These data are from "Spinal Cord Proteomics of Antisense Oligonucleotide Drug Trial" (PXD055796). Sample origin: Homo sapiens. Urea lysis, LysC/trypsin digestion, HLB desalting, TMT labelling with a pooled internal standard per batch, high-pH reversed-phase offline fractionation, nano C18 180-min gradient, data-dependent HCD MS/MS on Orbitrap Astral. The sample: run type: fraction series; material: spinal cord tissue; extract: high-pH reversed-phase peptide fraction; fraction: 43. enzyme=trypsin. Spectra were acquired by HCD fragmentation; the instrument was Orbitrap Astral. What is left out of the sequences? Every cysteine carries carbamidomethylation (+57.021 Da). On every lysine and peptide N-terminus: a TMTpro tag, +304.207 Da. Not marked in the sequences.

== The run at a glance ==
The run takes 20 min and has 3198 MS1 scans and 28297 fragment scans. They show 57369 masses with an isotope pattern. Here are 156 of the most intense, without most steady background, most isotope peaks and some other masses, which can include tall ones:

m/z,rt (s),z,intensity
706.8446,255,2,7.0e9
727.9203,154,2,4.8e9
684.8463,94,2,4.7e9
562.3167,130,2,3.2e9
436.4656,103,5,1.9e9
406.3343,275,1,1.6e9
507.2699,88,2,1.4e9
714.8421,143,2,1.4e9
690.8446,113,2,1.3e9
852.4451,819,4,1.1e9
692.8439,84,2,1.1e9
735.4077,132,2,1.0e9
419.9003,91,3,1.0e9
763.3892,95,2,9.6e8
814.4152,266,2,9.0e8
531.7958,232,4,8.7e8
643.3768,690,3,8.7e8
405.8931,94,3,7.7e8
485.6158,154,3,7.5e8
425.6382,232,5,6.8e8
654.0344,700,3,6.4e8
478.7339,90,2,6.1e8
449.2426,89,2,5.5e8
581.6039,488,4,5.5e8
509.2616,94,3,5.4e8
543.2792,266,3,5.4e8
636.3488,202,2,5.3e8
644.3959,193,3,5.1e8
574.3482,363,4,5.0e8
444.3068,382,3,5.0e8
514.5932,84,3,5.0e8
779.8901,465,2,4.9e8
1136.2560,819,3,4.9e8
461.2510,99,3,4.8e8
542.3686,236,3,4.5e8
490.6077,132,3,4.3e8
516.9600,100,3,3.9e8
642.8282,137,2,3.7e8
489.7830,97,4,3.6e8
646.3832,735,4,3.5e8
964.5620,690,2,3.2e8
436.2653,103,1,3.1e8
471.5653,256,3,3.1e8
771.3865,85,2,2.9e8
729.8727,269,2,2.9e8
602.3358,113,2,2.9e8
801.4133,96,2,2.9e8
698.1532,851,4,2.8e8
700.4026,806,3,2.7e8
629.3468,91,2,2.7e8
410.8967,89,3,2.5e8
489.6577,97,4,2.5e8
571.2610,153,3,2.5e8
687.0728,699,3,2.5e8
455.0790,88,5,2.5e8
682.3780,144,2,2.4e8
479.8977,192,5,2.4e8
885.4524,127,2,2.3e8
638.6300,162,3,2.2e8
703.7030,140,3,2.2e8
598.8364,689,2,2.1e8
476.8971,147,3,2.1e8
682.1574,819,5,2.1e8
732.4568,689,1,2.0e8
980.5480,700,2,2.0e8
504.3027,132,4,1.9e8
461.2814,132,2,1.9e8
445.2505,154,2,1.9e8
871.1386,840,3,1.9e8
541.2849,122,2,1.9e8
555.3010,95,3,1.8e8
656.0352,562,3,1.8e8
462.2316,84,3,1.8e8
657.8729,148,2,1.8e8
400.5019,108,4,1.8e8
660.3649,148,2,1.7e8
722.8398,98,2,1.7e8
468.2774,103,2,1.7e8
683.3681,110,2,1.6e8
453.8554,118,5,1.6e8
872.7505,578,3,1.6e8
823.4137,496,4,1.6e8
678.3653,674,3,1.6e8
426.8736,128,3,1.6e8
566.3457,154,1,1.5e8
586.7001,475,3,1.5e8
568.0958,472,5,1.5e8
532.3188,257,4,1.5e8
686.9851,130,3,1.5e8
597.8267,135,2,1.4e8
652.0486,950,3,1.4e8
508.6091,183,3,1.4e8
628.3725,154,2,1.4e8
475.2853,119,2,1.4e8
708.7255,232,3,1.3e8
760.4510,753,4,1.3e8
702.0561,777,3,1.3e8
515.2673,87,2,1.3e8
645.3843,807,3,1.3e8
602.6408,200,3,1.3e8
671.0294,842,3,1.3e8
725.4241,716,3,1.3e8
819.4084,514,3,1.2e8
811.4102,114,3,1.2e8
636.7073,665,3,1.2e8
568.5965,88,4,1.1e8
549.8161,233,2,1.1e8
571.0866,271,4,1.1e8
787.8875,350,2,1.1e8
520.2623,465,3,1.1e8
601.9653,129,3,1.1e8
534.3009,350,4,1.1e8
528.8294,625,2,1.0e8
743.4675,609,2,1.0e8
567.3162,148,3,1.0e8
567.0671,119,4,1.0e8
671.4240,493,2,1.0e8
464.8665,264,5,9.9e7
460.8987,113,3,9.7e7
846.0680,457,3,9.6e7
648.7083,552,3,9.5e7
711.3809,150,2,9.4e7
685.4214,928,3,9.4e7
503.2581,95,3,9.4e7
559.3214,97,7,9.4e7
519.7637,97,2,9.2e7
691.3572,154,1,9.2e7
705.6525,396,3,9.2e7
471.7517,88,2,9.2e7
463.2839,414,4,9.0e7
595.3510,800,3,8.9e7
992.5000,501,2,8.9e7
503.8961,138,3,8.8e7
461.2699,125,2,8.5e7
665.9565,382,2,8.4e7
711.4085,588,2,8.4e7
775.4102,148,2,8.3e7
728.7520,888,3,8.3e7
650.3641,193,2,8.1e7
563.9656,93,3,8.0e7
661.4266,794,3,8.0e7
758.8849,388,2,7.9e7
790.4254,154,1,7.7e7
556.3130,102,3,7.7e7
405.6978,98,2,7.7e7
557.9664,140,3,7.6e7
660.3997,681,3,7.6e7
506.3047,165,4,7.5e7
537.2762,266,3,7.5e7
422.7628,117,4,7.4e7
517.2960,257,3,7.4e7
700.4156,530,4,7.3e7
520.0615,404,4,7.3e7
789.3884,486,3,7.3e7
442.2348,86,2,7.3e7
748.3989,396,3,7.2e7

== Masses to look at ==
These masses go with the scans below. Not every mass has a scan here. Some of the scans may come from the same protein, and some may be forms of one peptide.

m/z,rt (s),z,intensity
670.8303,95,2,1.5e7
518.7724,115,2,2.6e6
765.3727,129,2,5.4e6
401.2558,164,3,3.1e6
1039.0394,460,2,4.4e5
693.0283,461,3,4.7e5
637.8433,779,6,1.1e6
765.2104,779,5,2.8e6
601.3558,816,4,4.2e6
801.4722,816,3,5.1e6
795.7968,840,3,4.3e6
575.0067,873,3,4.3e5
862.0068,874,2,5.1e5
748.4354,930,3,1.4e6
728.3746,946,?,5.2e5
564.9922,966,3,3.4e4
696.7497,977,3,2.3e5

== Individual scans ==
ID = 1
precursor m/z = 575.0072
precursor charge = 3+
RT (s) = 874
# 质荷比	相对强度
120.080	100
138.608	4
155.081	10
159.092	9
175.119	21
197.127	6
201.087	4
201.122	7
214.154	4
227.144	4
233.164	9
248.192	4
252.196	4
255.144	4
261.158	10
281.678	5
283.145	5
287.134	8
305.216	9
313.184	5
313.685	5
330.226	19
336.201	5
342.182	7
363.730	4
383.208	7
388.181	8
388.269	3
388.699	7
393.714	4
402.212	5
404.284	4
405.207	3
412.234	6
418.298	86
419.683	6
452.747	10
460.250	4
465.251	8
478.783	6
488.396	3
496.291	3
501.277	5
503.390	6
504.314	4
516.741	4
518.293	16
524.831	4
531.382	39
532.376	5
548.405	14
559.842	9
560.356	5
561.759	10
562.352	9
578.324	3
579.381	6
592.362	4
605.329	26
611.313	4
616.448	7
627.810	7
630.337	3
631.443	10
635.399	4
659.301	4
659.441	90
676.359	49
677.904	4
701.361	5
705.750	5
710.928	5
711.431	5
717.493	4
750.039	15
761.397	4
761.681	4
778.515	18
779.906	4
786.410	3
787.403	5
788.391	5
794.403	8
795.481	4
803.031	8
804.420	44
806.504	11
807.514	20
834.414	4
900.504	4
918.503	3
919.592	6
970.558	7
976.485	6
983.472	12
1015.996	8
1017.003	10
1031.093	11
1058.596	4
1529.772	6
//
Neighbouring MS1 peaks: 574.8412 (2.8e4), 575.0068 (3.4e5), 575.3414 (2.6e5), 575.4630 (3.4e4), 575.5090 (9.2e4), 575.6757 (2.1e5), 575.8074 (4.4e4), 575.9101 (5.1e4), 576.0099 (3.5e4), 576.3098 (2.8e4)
Ions assigned: 175.119 y1 +R | 405.207 y3 +TE | 518.293 y4 +I | 605.329 y5 +S | 676.359 y6 +A | 804.420 y7 +Q | 418.298 b1 +L | 531.382 b2 +I | 659.441 b3 +Q | 806.504 b4 +F | 919.592 b5 +L | 287.134 y2-NH3 | 388.181 y3-NH3 | 786.410 y7-H2O | 503.390 a2 | 631.443 a3 | 778.515 a4 | 201.122 internal-SI | 233.164 internal-FL-CO | 261.158 internal-FL | 120.080 immonium F | 305.216 intact tag
Peptide matches: {"LIQFLQASITER": "very strong, 99%"}
Protein: PI-PLC X domain-containing protein 3 (PLCXD3, Q63HM9)

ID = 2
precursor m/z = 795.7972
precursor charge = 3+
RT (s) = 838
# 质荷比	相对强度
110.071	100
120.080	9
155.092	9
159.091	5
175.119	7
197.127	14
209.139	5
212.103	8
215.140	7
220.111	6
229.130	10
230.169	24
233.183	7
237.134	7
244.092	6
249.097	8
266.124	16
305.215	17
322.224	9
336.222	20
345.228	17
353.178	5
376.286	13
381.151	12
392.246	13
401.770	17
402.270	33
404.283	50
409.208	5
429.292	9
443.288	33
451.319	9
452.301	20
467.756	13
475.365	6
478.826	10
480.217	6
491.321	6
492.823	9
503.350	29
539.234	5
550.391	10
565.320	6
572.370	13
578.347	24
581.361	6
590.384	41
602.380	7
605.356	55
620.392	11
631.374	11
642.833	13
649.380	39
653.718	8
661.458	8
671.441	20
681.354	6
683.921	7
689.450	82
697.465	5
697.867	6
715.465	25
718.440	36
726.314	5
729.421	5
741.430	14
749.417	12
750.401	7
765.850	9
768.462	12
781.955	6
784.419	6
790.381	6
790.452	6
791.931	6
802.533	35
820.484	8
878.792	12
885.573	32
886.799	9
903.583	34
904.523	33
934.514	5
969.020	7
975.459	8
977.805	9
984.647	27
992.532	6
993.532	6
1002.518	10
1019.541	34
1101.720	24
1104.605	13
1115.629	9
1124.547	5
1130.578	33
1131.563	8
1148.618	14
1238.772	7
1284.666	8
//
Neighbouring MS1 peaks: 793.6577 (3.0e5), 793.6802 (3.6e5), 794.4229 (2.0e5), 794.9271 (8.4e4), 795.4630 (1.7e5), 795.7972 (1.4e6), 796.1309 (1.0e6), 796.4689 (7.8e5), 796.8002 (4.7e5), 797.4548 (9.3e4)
Ions assigned: 451.319 y1 +K | 605.356 y3 +N[-17.0265]G | 718.440 y4 +L | 904.523 y5 +W | 1019.541 y6 +D | 1284.666 y8 +HQ | 642.833 y8++ | 404.283 b1 +V | 503.350 b2 +V | 590.384 b3 +S | 689.450 b4 +V | 802.533 b5 +L | 903.583 b6 +T | 1101.720 b8 +VV | 1238.772 b9 +H | 683.921 b10++ +Q | 741.430 b11++ +D | 491.321 y2-NH3 | 1002.518 y6-NH3 | 1130.578 y7-NH3 | 572.370 b3-H2O | 671.441 b4-H2O | 885.573 b6-H2O | 984.647 b7-H2O | 376.286 a1 | 661.458 a4 | 197.127 internal-LT-H2O | 209.139 internal-VH-CO | 215.140 internal-LT | 237.134 internal-VH | 244.092 internal-QD | 266.124 internal-HQ | 381.151 internal-HQD | 480.217 internal-VHQD | 110.071 immonium H | 159.091 immonium W | 305.215 intact tag
Peptide matches: {"VVSVLTVVHQDWLN[-17.0265]GK": "moderate, 70%"}
Protein: Immunoglobulin heavy constant gamma 2 (IGHG2, P01859), if the peptide is right

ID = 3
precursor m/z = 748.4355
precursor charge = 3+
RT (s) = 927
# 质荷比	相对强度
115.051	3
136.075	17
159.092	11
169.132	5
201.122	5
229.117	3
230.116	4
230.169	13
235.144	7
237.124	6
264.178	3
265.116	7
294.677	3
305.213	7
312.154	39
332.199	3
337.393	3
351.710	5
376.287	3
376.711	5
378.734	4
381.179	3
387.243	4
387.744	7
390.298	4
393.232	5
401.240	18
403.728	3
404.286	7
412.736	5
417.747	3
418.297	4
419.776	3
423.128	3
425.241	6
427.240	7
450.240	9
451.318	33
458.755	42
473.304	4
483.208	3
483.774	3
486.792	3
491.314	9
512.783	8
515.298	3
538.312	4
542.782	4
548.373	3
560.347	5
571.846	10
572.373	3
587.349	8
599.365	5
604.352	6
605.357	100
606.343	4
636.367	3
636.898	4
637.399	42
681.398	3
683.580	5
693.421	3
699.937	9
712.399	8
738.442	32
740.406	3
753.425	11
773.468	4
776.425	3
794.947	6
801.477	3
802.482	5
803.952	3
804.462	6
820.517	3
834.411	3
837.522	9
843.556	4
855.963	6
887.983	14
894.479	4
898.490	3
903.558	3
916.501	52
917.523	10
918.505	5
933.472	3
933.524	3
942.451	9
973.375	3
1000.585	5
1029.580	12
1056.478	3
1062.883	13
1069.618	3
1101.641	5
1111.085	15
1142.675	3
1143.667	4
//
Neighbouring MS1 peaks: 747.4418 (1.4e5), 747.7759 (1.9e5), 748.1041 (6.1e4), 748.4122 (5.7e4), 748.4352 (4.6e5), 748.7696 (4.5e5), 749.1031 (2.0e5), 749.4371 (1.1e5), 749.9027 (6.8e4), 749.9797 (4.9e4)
Ions assigned: 451.318 y1 +K | 637.399 y2 +W | 738.442 y3 +T | 837.522 y4 +V | 1000.585 y5 +Y | 1101.641 y6 +T | 404.286 b1 +V | 491.314 b2 +S | 605.357 b3 +N | 801.477 b5 +PV | 916.501 b6 +D | 1029.580 b7 +I | 1142.675 b8 +L | 473.304 b2-H2O | 587.349 b3-H2O | 898.490 b6-H2O | 376.287 a1 | 201.122 internal-VT | 229.117 internal-DI | 237.124 internal-TY-CO | 265.116 internal-TY | 312.154 internal-PVD | 425.241 internal-PVDI | 136.075 immonium Y | 159.092 immonium W | 305.213 intact tag
Peptide matches: {"VSNPVDILTYVTWK": "very strong, 99%"}
Protein: L-lactate dehydrogenase B chain (LDHB, P07195)

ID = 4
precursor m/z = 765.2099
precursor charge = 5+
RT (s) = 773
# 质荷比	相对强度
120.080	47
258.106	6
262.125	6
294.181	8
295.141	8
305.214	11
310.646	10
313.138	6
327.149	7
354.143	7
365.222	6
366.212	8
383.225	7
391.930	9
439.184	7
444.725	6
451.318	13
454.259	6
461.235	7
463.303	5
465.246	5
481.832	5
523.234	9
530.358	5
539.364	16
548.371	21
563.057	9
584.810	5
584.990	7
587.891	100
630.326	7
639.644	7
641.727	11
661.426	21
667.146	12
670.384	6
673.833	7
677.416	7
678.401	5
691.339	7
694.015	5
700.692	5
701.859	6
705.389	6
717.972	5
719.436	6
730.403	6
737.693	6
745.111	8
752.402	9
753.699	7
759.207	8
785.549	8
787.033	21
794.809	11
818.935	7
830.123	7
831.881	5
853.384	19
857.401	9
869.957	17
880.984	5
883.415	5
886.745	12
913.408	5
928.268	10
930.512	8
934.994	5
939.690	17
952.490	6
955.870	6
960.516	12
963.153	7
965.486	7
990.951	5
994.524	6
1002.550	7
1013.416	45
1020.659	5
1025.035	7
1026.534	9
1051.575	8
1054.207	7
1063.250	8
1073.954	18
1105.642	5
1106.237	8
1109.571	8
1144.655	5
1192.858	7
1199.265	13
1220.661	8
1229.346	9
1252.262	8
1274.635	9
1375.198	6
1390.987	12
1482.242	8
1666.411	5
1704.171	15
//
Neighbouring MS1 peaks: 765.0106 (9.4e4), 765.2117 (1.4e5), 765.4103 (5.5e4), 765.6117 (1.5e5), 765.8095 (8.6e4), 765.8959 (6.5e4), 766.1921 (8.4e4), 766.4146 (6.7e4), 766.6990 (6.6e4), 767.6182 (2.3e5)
Ions assigned: 451.318 y1 +K | 548.371 y2 +P | 539.364 y4++ +PK | 587.891 y5++ +P | 661.426 y6++ +F | 717.972 y7++ +L | 465.246 b1 +C | 853.384 b4 +CVE | 1013.416 b5 +C | 530.358 y2-H2O | 294.181 internal-PPV | 523.234 internal-PPCPA | 120.080 immonium F | 305.214 intact tag
Peptide matches: {"CCVECPPCPAPPVAGPSVFLFPPKPK as its M+1 isotope": "strong, 90%"}
Protein: Immunoglobulin heavy constant gamma 2 (IGHG2, P01859)

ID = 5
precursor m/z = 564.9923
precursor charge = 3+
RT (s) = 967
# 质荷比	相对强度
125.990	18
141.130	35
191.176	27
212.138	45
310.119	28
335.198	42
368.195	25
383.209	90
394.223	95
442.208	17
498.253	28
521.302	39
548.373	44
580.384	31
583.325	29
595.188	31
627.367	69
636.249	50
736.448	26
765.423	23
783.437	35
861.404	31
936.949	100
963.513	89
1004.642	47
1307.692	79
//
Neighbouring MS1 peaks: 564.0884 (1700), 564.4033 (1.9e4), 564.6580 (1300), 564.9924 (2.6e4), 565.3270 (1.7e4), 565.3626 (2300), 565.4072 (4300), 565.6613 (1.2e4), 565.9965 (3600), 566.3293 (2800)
Ions assigned: no ion series assigned
Peptide matches: no peptide assigned

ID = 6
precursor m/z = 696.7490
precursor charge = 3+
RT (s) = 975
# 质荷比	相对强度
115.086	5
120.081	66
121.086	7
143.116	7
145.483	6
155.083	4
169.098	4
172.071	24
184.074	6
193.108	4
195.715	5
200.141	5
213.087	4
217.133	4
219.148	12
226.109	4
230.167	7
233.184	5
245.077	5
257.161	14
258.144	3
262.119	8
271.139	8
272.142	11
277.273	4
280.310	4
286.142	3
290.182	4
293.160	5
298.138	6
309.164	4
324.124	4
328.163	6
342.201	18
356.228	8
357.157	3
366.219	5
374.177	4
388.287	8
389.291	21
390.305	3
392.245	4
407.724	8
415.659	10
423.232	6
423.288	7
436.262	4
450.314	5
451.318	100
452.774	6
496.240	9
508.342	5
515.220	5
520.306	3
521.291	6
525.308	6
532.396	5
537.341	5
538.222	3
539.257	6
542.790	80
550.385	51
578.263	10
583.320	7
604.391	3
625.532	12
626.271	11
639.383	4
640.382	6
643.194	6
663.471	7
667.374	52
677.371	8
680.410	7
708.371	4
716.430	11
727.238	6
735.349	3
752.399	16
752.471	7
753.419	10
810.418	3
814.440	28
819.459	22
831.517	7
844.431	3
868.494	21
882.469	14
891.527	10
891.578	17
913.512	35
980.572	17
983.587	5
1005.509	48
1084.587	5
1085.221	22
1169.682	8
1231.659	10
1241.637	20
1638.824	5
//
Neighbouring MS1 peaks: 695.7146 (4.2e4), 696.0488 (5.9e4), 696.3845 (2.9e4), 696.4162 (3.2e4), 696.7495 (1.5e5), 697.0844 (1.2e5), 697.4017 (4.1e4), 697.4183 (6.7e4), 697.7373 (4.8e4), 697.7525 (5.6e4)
Ions assigned: 451.318 y1 +K | 550.385 y2 +V | 663.471 y3 +L | 891.578 y5 +LD | 520.306 b2 +TN | 667.374 b3 +F | 814.440 b4 +F | 913.512 b5 +V | 1084.587 b7 +NG | 639.383 a3 | 271.139 internal-VNG | 342.201 internal-LLD | 120.081 immonium F
Peptide matches: {"TNFFVNGLLDLVK": "very strong, 99%"}
Protein: E3 ubiquitin-protein ligase TRIM56 (TRIM56, Q9BRZ2)

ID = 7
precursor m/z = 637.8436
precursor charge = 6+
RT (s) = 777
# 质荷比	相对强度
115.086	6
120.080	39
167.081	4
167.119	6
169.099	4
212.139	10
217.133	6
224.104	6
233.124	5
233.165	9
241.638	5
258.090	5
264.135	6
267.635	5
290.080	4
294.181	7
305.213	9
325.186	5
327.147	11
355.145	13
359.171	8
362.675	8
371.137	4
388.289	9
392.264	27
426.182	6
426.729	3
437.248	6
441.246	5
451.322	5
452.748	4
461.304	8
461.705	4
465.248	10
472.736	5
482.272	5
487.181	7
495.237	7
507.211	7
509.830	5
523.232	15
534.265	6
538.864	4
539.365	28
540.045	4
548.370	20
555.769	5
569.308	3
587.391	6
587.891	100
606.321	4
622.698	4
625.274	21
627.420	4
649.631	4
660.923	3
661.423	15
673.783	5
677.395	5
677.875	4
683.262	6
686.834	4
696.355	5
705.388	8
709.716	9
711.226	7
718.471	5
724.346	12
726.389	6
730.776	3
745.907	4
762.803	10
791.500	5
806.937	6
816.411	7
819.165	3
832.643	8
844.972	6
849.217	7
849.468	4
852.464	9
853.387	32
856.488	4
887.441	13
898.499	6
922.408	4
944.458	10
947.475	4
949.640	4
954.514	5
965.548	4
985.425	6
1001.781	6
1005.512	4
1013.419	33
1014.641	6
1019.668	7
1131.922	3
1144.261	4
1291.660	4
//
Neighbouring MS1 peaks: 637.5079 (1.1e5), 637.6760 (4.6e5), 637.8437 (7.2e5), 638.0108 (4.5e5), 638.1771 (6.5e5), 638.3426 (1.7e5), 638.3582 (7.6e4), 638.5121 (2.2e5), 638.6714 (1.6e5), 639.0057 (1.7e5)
Ions assigned: 451.322 y1 +K | 548.370 y2 +P | 539.365 y4++ +PK | 587.891 y5++ +P | 392.264 y5+++ | 661.423 y6++ +F | 791.500 y8++ +FL | 762.803 y16+++ | 465.248 b1 +C | 625.274 b2 +C | 724.346 b3 +V | 853.387 b4 +E | 1013.419 b5 +C | 437.248 a1 | 696.355 a3 | 985.425 a5 | 258.090 internal-CP | 290.080 internal-EC | 294.181 internal-PPV | 325.186 internal-PVAG | 355.145 internal-CPP | 426.182 internal-PCPA | 523.232 internal-PPCPA | 120.080 immonium F | 305.213 intact tag
Peptide matches: {"CCVECPPCPAPPVAGPSVFLFPPKPK as its M+1 isotope": "strong, 90%"}
Protein: Immunoglobulin heavy constant gamma 2 (IGHG2, P01859)

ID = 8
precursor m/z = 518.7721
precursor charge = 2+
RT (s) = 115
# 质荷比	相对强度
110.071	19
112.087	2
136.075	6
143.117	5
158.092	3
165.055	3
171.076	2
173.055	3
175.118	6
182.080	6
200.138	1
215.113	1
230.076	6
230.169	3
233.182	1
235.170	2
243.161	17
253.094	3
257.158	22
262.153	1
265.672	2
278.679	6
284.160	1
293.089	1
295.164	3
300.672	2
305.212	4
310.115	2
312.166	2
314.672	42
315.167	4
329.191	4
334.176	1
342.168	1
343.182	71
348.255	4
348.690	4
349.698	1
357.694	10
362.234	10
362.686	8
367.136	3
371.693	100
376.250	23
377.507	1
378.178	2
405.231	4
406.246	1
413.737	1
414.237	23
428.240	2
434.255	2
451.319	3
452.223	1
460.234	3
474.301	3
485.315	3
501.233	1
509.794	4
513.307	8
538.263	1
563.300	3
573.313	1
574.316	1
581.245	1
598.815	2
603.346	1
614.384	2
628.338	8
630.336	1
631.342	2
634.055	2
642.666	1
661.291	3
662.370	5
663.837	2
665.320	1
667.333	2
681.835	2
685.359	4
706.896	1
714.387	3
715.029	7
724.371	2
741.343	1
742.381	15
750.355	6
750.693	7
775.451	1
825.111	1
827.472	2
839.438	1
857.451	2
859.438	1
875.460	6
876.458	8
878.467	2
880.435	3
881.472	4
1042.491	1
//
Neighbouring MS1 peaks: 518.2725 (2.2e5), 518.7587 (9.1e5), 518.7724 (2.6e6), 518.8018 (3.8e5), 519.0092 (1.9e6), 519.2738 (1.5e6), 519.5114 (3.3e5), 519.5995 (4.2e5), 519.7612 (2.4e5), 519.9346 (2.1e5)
Ions assigned: 182.080 y1 +Y | 295.164 y2 +I | 661.291 y6 | 376.250 b1 +A | 513.307 b2 +H | 628.338 b3 +D | 685.359 b4 +G | 343.182 b4++ | 742.381 b5 +G | 371.693 b5++ | 428.240 b6++ +I | 334.176 b4-H2O++ | 724.371 b5-H2O | 362.686 b5-H2O++ | 348.255 a1 | 485.315 a2 | 714.387 a5 | 173.055 internal-DG | 230.076 internal-DGG | 253.094 internal-HD | 310.115 internal-HDG | 367.136 internal-HDGG | 110.071 immonium H | 136.075 immonium Y | 305.212 intact tag
Peptide matches: {"AHDGGIY": "strong, 95%"}
Protein: WD repeat-containing protein 1 (WDR1, O75083)

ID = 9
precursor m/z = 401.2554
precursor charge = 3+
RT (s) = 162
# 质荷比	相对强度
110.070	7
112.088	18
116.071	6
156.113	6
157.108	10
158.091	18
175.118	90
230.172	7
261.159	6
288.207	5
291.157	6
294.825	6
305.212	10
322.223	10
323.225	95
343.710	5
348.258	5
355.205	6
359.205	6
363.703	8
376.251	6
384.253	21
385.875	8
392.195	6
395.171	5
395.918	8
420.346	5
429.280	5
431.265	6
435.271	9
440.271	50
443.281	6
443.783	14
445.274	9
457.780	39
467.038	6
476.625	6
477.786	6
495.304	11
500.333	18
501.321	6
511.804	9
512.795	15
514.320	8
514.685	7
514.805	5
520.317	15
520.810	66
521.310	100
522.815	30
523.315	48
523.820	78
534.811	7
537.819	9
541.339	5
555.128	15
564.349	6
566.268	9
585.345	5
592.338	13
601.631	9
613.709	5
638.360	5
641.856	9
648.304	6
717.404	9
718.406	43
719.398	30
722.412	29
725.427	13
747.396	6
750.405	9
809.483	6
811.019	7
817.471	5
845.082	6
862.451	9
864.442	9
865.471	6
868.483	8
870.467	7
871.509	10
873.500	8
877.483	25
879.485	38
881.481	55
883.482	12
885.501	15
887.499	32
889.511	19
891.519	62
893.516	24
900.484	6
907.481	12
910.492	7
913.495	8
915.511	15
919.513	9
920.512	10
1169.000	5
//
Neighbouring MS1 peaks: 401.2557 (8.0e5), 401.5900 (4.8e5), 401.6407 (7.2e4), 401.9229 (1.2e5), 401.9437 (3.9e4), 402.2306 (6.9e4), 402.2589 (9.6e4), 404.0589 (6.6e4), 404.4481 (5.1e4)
Ions assigned: no ion series assigned
Peptide matches: no peptide assigned

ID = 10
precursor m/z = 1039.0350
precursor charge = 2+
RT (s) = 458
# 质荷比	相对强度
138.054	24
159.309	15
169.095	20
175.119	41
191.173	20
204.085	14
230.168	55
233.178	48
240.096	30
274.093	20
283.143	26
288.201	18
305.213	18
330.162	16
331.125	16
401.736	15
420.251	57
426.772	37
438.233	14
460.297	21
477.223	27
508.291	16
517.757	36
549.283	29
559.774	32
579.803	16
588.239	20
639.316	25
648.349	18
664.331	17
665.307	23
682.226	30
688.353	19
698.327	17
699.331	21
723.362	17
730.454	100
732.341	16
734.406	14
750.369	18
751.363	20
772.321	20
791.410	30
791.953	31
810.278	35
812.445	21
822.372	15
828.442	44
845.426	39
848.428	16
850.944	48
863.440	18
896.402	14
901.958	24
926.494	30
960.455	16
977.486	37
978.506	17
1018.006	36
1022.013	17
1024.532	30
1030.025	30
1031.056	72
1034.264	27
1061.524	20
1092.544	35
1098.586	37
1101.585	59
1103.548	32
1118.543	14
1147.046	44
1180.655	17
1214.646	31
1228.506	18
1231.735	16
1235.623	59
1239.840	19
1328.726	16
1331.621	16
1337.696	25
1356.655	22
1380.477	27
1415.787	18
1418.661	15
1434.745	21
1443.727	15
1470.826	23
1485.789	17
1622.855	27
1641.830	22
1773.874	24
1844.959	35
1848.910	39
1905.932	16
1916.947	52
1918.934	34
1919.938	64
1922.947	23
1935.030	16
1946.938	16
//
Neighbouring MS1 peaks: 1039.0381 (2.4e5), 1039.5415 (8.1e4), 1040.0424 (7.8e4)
Ions assigned: 175.119 y1 +R | 288.201 y2 +I | 730.454 y6 | 1214.646 y11 | 549.283 b2 +DE | 750.369 b4 +NS | 863.440 b5 +I | 977.486 b6 +N | 828.442 y7-NH3 | 732.341 b4-H2O | 845.426 b5-H2O | 960.455 b6-NH3 | 1118.543 b8-NH3 | 1030.025 prec-H2O++ | 305.213 intact tag
Peptide matches: {"DENSINGTPDITVEIR": "strong, 90%"}
Protein: Glycogen debranching enzyme (AGL, P35573)

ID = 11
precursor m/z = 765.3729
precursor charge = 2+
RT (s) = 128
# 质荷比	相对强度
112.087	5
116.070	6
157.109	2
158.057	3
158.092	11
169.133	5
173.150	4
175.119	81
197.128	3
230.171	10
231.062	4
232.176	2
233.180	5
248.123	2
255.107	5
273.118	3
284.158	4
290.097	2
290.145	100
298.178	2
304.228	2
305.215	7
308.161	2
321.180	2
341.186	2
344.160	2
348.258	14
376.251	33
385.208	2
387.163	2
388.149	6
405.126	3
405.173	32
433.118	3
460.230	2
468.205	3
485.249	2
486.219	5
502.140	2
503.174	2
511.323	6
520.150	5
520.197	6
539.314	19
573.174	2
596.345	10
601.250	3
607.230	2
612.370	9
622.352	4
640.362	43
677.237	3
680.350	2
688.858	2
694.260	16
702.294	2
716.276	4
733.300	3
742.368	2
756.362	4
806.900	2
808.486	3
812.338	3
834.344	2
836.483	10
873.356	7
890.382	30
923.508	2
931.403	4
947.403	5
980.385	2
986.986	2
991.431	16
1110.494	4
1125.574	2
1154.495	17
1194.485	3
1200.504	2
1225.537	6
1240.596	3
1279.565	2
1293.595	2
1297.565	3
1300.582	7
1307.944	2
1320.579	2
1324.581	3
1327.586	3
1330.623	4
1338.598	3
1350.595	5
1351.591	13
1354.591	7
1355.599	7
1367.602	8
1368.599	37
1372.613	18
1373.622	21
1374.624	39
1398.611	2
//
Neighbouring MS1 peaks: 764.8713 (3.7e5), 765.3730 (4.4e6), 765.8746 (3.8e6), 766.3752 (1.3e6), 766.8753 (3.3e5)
Ions assigned: 175.119 y1 +R | 290.145 y2 +D | 405.173 y3 +D | 520.197 y4 +D | 607.230 y5 +S | 694.260 y6 +S | 890.382 y8 +PV | 991.431 y9 +T | 1154.495 y10 +Y | 376.251 b1 +A | 539.314 b2 +Y | 640.362 b3 +T | 836.483 b5 +PV | 923.508 b6 +S | 1125.574 b8 +SD | 1240.596 b9 +D | 157.109 y1-H2O | 158.092 y1-NH3 | 273.118 y2-NH3 | 387.163 y3-H2O | 388.149 y3-NH3 | 503.174 y4-NH3 | 677.237 y6-NH3 | 873.356 y8-NH3 | 622.352 b3-H2O | 348.258 a1 | 511.323 a2 | 612.370 a3 | 808.486 a5 | 756.362 prec-H2O++ | 169.133 internal-PV-CO | 197.128 internal-PV | 231.062 internal-DD | 284.158 internal-PVS | 290.097 internal-SSD | 298.178 internal-TPV | 385.208 internal-TPVS | 405.126 internal-SSDD | 433.118 internal-SDDD | 486.219 internal-PVSSD | 112.087 immonium R-NH3 | 305.215 intact tag
Peptide matches: {"AYTPVSSDDDR": "very strong, 99%"}
Protein: NADH-cytochrome b5 reductase 2 (CYB5R2, Q6BCY4)

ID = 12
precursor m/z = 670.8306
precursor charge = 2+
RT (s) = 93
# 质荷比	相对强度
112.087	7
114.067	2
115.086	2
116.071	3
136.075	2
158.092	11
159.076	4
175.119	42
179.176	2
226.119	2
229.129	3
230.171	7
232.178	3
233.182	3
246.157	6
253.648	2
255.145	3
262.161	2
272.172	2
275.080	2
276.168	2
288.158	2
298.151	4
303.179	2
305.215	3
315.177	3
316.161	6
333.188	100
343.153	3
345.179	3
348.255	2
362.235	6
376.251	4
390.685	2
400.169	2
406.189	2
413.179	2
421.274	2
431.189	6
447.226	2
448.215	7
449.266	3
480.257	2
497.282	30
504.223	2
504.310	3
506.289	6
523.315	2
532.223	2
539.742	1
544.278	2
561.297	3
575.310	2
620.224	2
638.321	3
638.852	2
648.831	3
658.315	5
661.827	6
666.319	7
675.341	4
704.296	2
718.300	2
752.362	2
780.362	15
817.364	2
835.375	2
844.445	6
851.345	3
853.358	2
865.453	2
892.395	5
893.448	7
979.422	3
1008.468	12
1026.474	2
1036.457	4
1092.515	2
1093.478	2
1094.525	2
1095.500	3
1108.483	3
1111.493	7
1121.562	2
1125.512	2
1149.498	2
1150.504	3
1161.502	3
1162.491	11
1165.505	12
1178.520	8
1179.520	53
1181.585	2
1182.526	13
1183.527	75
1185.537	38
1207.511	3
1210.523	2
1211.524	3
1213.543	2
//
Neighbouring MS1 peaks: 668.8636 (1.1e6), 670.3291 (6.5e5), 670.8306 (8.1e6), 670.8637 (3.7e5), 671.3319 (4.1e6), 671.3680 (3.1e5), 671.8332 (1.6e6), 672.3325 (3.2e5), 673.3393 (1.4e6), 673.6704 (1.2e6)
Ions assigned: 175.119 y1 +R | 246.157 y2 +A | 333.188 y3 +S | 448.215 y4 +D | 561.297 y5 +L | 675.341 y6 +N | 835.375 y7 +C | 892.395 y8 +G | 979.422 y9 +S | 362.235 b1 +G | 449.266 b2 +S | 506.289 b3 +G | 666.319 b4 +C | 780.362 b5 +N | 893.448 b6 +L | 1008.468 b7 +D | 1095.500 b8 +S | 158.092 y1-NH3 | 229.129 y2-NH3 | 315.177 y3-H2O | 316.161 y3-NH3 | 431.189 y4-NH3 | 544.278 y5-NH3 | 658.315 y6-NH3 | 817.364 y7-H2O | 421.274 a2 | 638.321 a4 | 752.362 a5 | 865.453 a6 | 661.827 prec-H2O++ | 159.076 internal-SA | 275.080 internal-CN | 112.087 immonium R-NH3 | 305.215 intact tag
Peptide matches: {"GSGCNLDSAR": "very strong, 99%"}
Protein: L-lactate dehydrogenase B chain (LDHB, P07195) (or a close relative)

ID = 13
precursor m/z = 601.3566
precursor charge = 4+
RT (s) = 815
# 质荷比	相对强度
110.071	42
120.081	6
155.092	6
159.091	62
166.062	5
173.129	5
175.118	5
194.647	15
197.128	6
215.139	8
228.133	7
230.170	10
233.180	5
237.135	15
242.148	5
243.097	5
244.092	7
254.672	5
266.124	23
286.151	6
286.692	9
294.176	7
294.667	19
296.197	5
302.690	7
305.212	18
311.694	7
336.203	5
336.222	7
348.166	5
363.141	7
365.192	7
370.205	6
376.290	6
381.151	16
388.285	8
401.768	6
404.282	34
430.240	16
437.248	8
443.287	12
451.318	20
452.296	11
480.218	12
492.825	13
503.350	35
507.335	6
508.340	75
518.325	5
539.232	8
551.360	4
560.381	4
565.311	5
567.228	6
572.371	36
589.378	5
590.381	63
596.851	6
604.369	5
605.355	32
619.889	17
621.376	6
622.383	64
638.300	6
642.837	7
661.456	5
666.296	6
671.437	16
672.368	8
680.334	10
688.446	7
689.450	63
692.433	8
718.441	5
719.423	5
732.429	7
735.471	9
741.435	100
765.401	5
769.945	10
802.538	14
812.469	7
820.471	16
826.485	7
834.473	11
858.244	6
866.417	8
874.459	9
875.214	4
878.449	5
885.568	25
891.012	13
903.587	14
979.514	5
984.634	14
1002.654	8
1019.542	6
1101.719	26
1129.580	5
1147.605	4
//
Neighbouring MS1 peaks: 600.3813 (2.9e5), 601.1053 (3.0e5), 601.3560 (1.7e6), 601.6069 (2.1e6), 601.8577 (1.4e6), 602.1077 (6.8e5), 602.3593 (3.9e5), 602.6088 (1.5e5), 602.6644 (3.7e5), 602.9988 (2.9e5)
Ions assigned: 451.318 y1 +K | 508.340 y2 +G | 254.672 y2++ | 622.383 y3 +N | 311.694 y3++ | 735.471 y4 +L | 404.282 b1 +V | 503.350 b2 +V | 590.381 b3 +S | 689.450 b4 +V | 802.538 b5 +L | 903.587 b6 +T | 1002.654 b7 +V | 1101.719 b8 +V | 619.889 b9++ +H | 741.435 b11++ +QD | 834.473 b12++ +W | 891.012 b13++ +L | 604.369 y3-H2O | 605.355 y3-NH3 | 718.441 y4-NH3 | 1019.542 y6-NH3 | 1147.605 y7-NH3 | 642.837 y8-NH3++ | 572.371 b3-H2O | 671.437 b4-H2O | 885.568 b6-H2O | 984.634 b7-H2O | 732.429 b11-H2O++ | 376.290 a1 | 661.456 a4 | 596.851 prec-H2O++++ | 197.128 internal-LT-H2O | 215.139 internal-LT | 228.133 internal-LN | 237.135 internal-VH | 244.092 internal-QD | 266.124 internal-HQ | 336.203 internal-VVH | 365.192 internal-VHQ | 381.151 internal-HQD | 437.248 internal-TVVH | 480.218 internal-VHQD | 567.228 internal-HQDW | 110.071 immonium H | 159.091 immonium W | 305.212 intact tag
Peptide matches: {"VVSVLTVVHQDWLNGK": "very strong, 99%"}
Protein: Immunoglobulin heavy constant gamma 2 (IGHG2, P01859)

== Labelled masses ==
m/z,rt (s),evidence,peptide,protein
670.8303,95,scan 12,GSGCNLDSAR,LDHB (or a close relative)
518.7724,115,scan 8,AHDGGIY,WDR1
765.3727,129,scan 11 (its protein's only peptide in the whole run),AYTPVSSDDDR,CYB5R2 (rests on one peptide)
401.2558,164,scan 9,unknown,-
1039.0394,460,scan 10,DENSINGTPDITVEIR,AGL
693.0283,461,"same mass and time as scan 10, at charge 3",DENSINGTPDITVEIR,AGL
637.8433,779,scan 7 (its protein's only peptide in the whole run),CCVECPPCPAPPVAGPSVFLFPPKPK as its M+1 isotope,IGHG2 (rests on one peptide)
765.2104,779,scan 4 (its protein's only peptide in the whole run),CCVECPPCPAPPVAGPSVFLFPPKPK as its M+1 isotope,IGHG2 (rests on one peptide)
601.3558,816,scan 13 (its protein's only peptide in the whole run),VVSVLTVVHQDWLNGK,IGHG2 (rests on one peptide)
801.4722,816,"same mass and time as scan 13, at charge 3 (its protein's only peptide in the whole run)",VVSVLTVVHQDWLNGK,IGHG2 (rests on one peptide)
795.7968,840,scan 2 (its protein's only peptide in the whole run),VVSVLTVVHQDWLN[-17.0265]GK (uncertain),"IGHG2, if the peptide is right (rests on one peptide)"
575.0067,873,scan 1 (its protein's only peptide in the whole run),LIQFLQASITER,PLCXD3 (rests on one peptide)
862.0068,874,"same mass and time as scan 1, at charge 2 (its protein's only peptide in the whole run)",LIQFLQASITER,PLCXD3 (rests on one peptide)
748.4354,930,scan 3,VSNPVDILTYVTWK,LDHB
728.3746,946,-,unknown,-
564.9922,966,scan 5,unknown,-
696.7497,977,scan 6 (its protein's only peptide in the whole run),TNFFVNGLLDLVK,TRIM56 (rests on one peptide)

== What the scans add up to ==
- Scans 3 and 12: 2 peptides of L-lactate dehydrogenase B chain (LDHB, P07195). These scans cover residues 137-150 and 161-170 of its 334 residues. 1 of the peptides could also come from a close relative.
- Scans 4, 7 and 13: 2 peptides of Immunoglobulin heavy constant gamma 2 (IGHG2, P01859). These scans cover residues 102-127 and 181-196 of its 395 residues. Scan 2 may belong here too.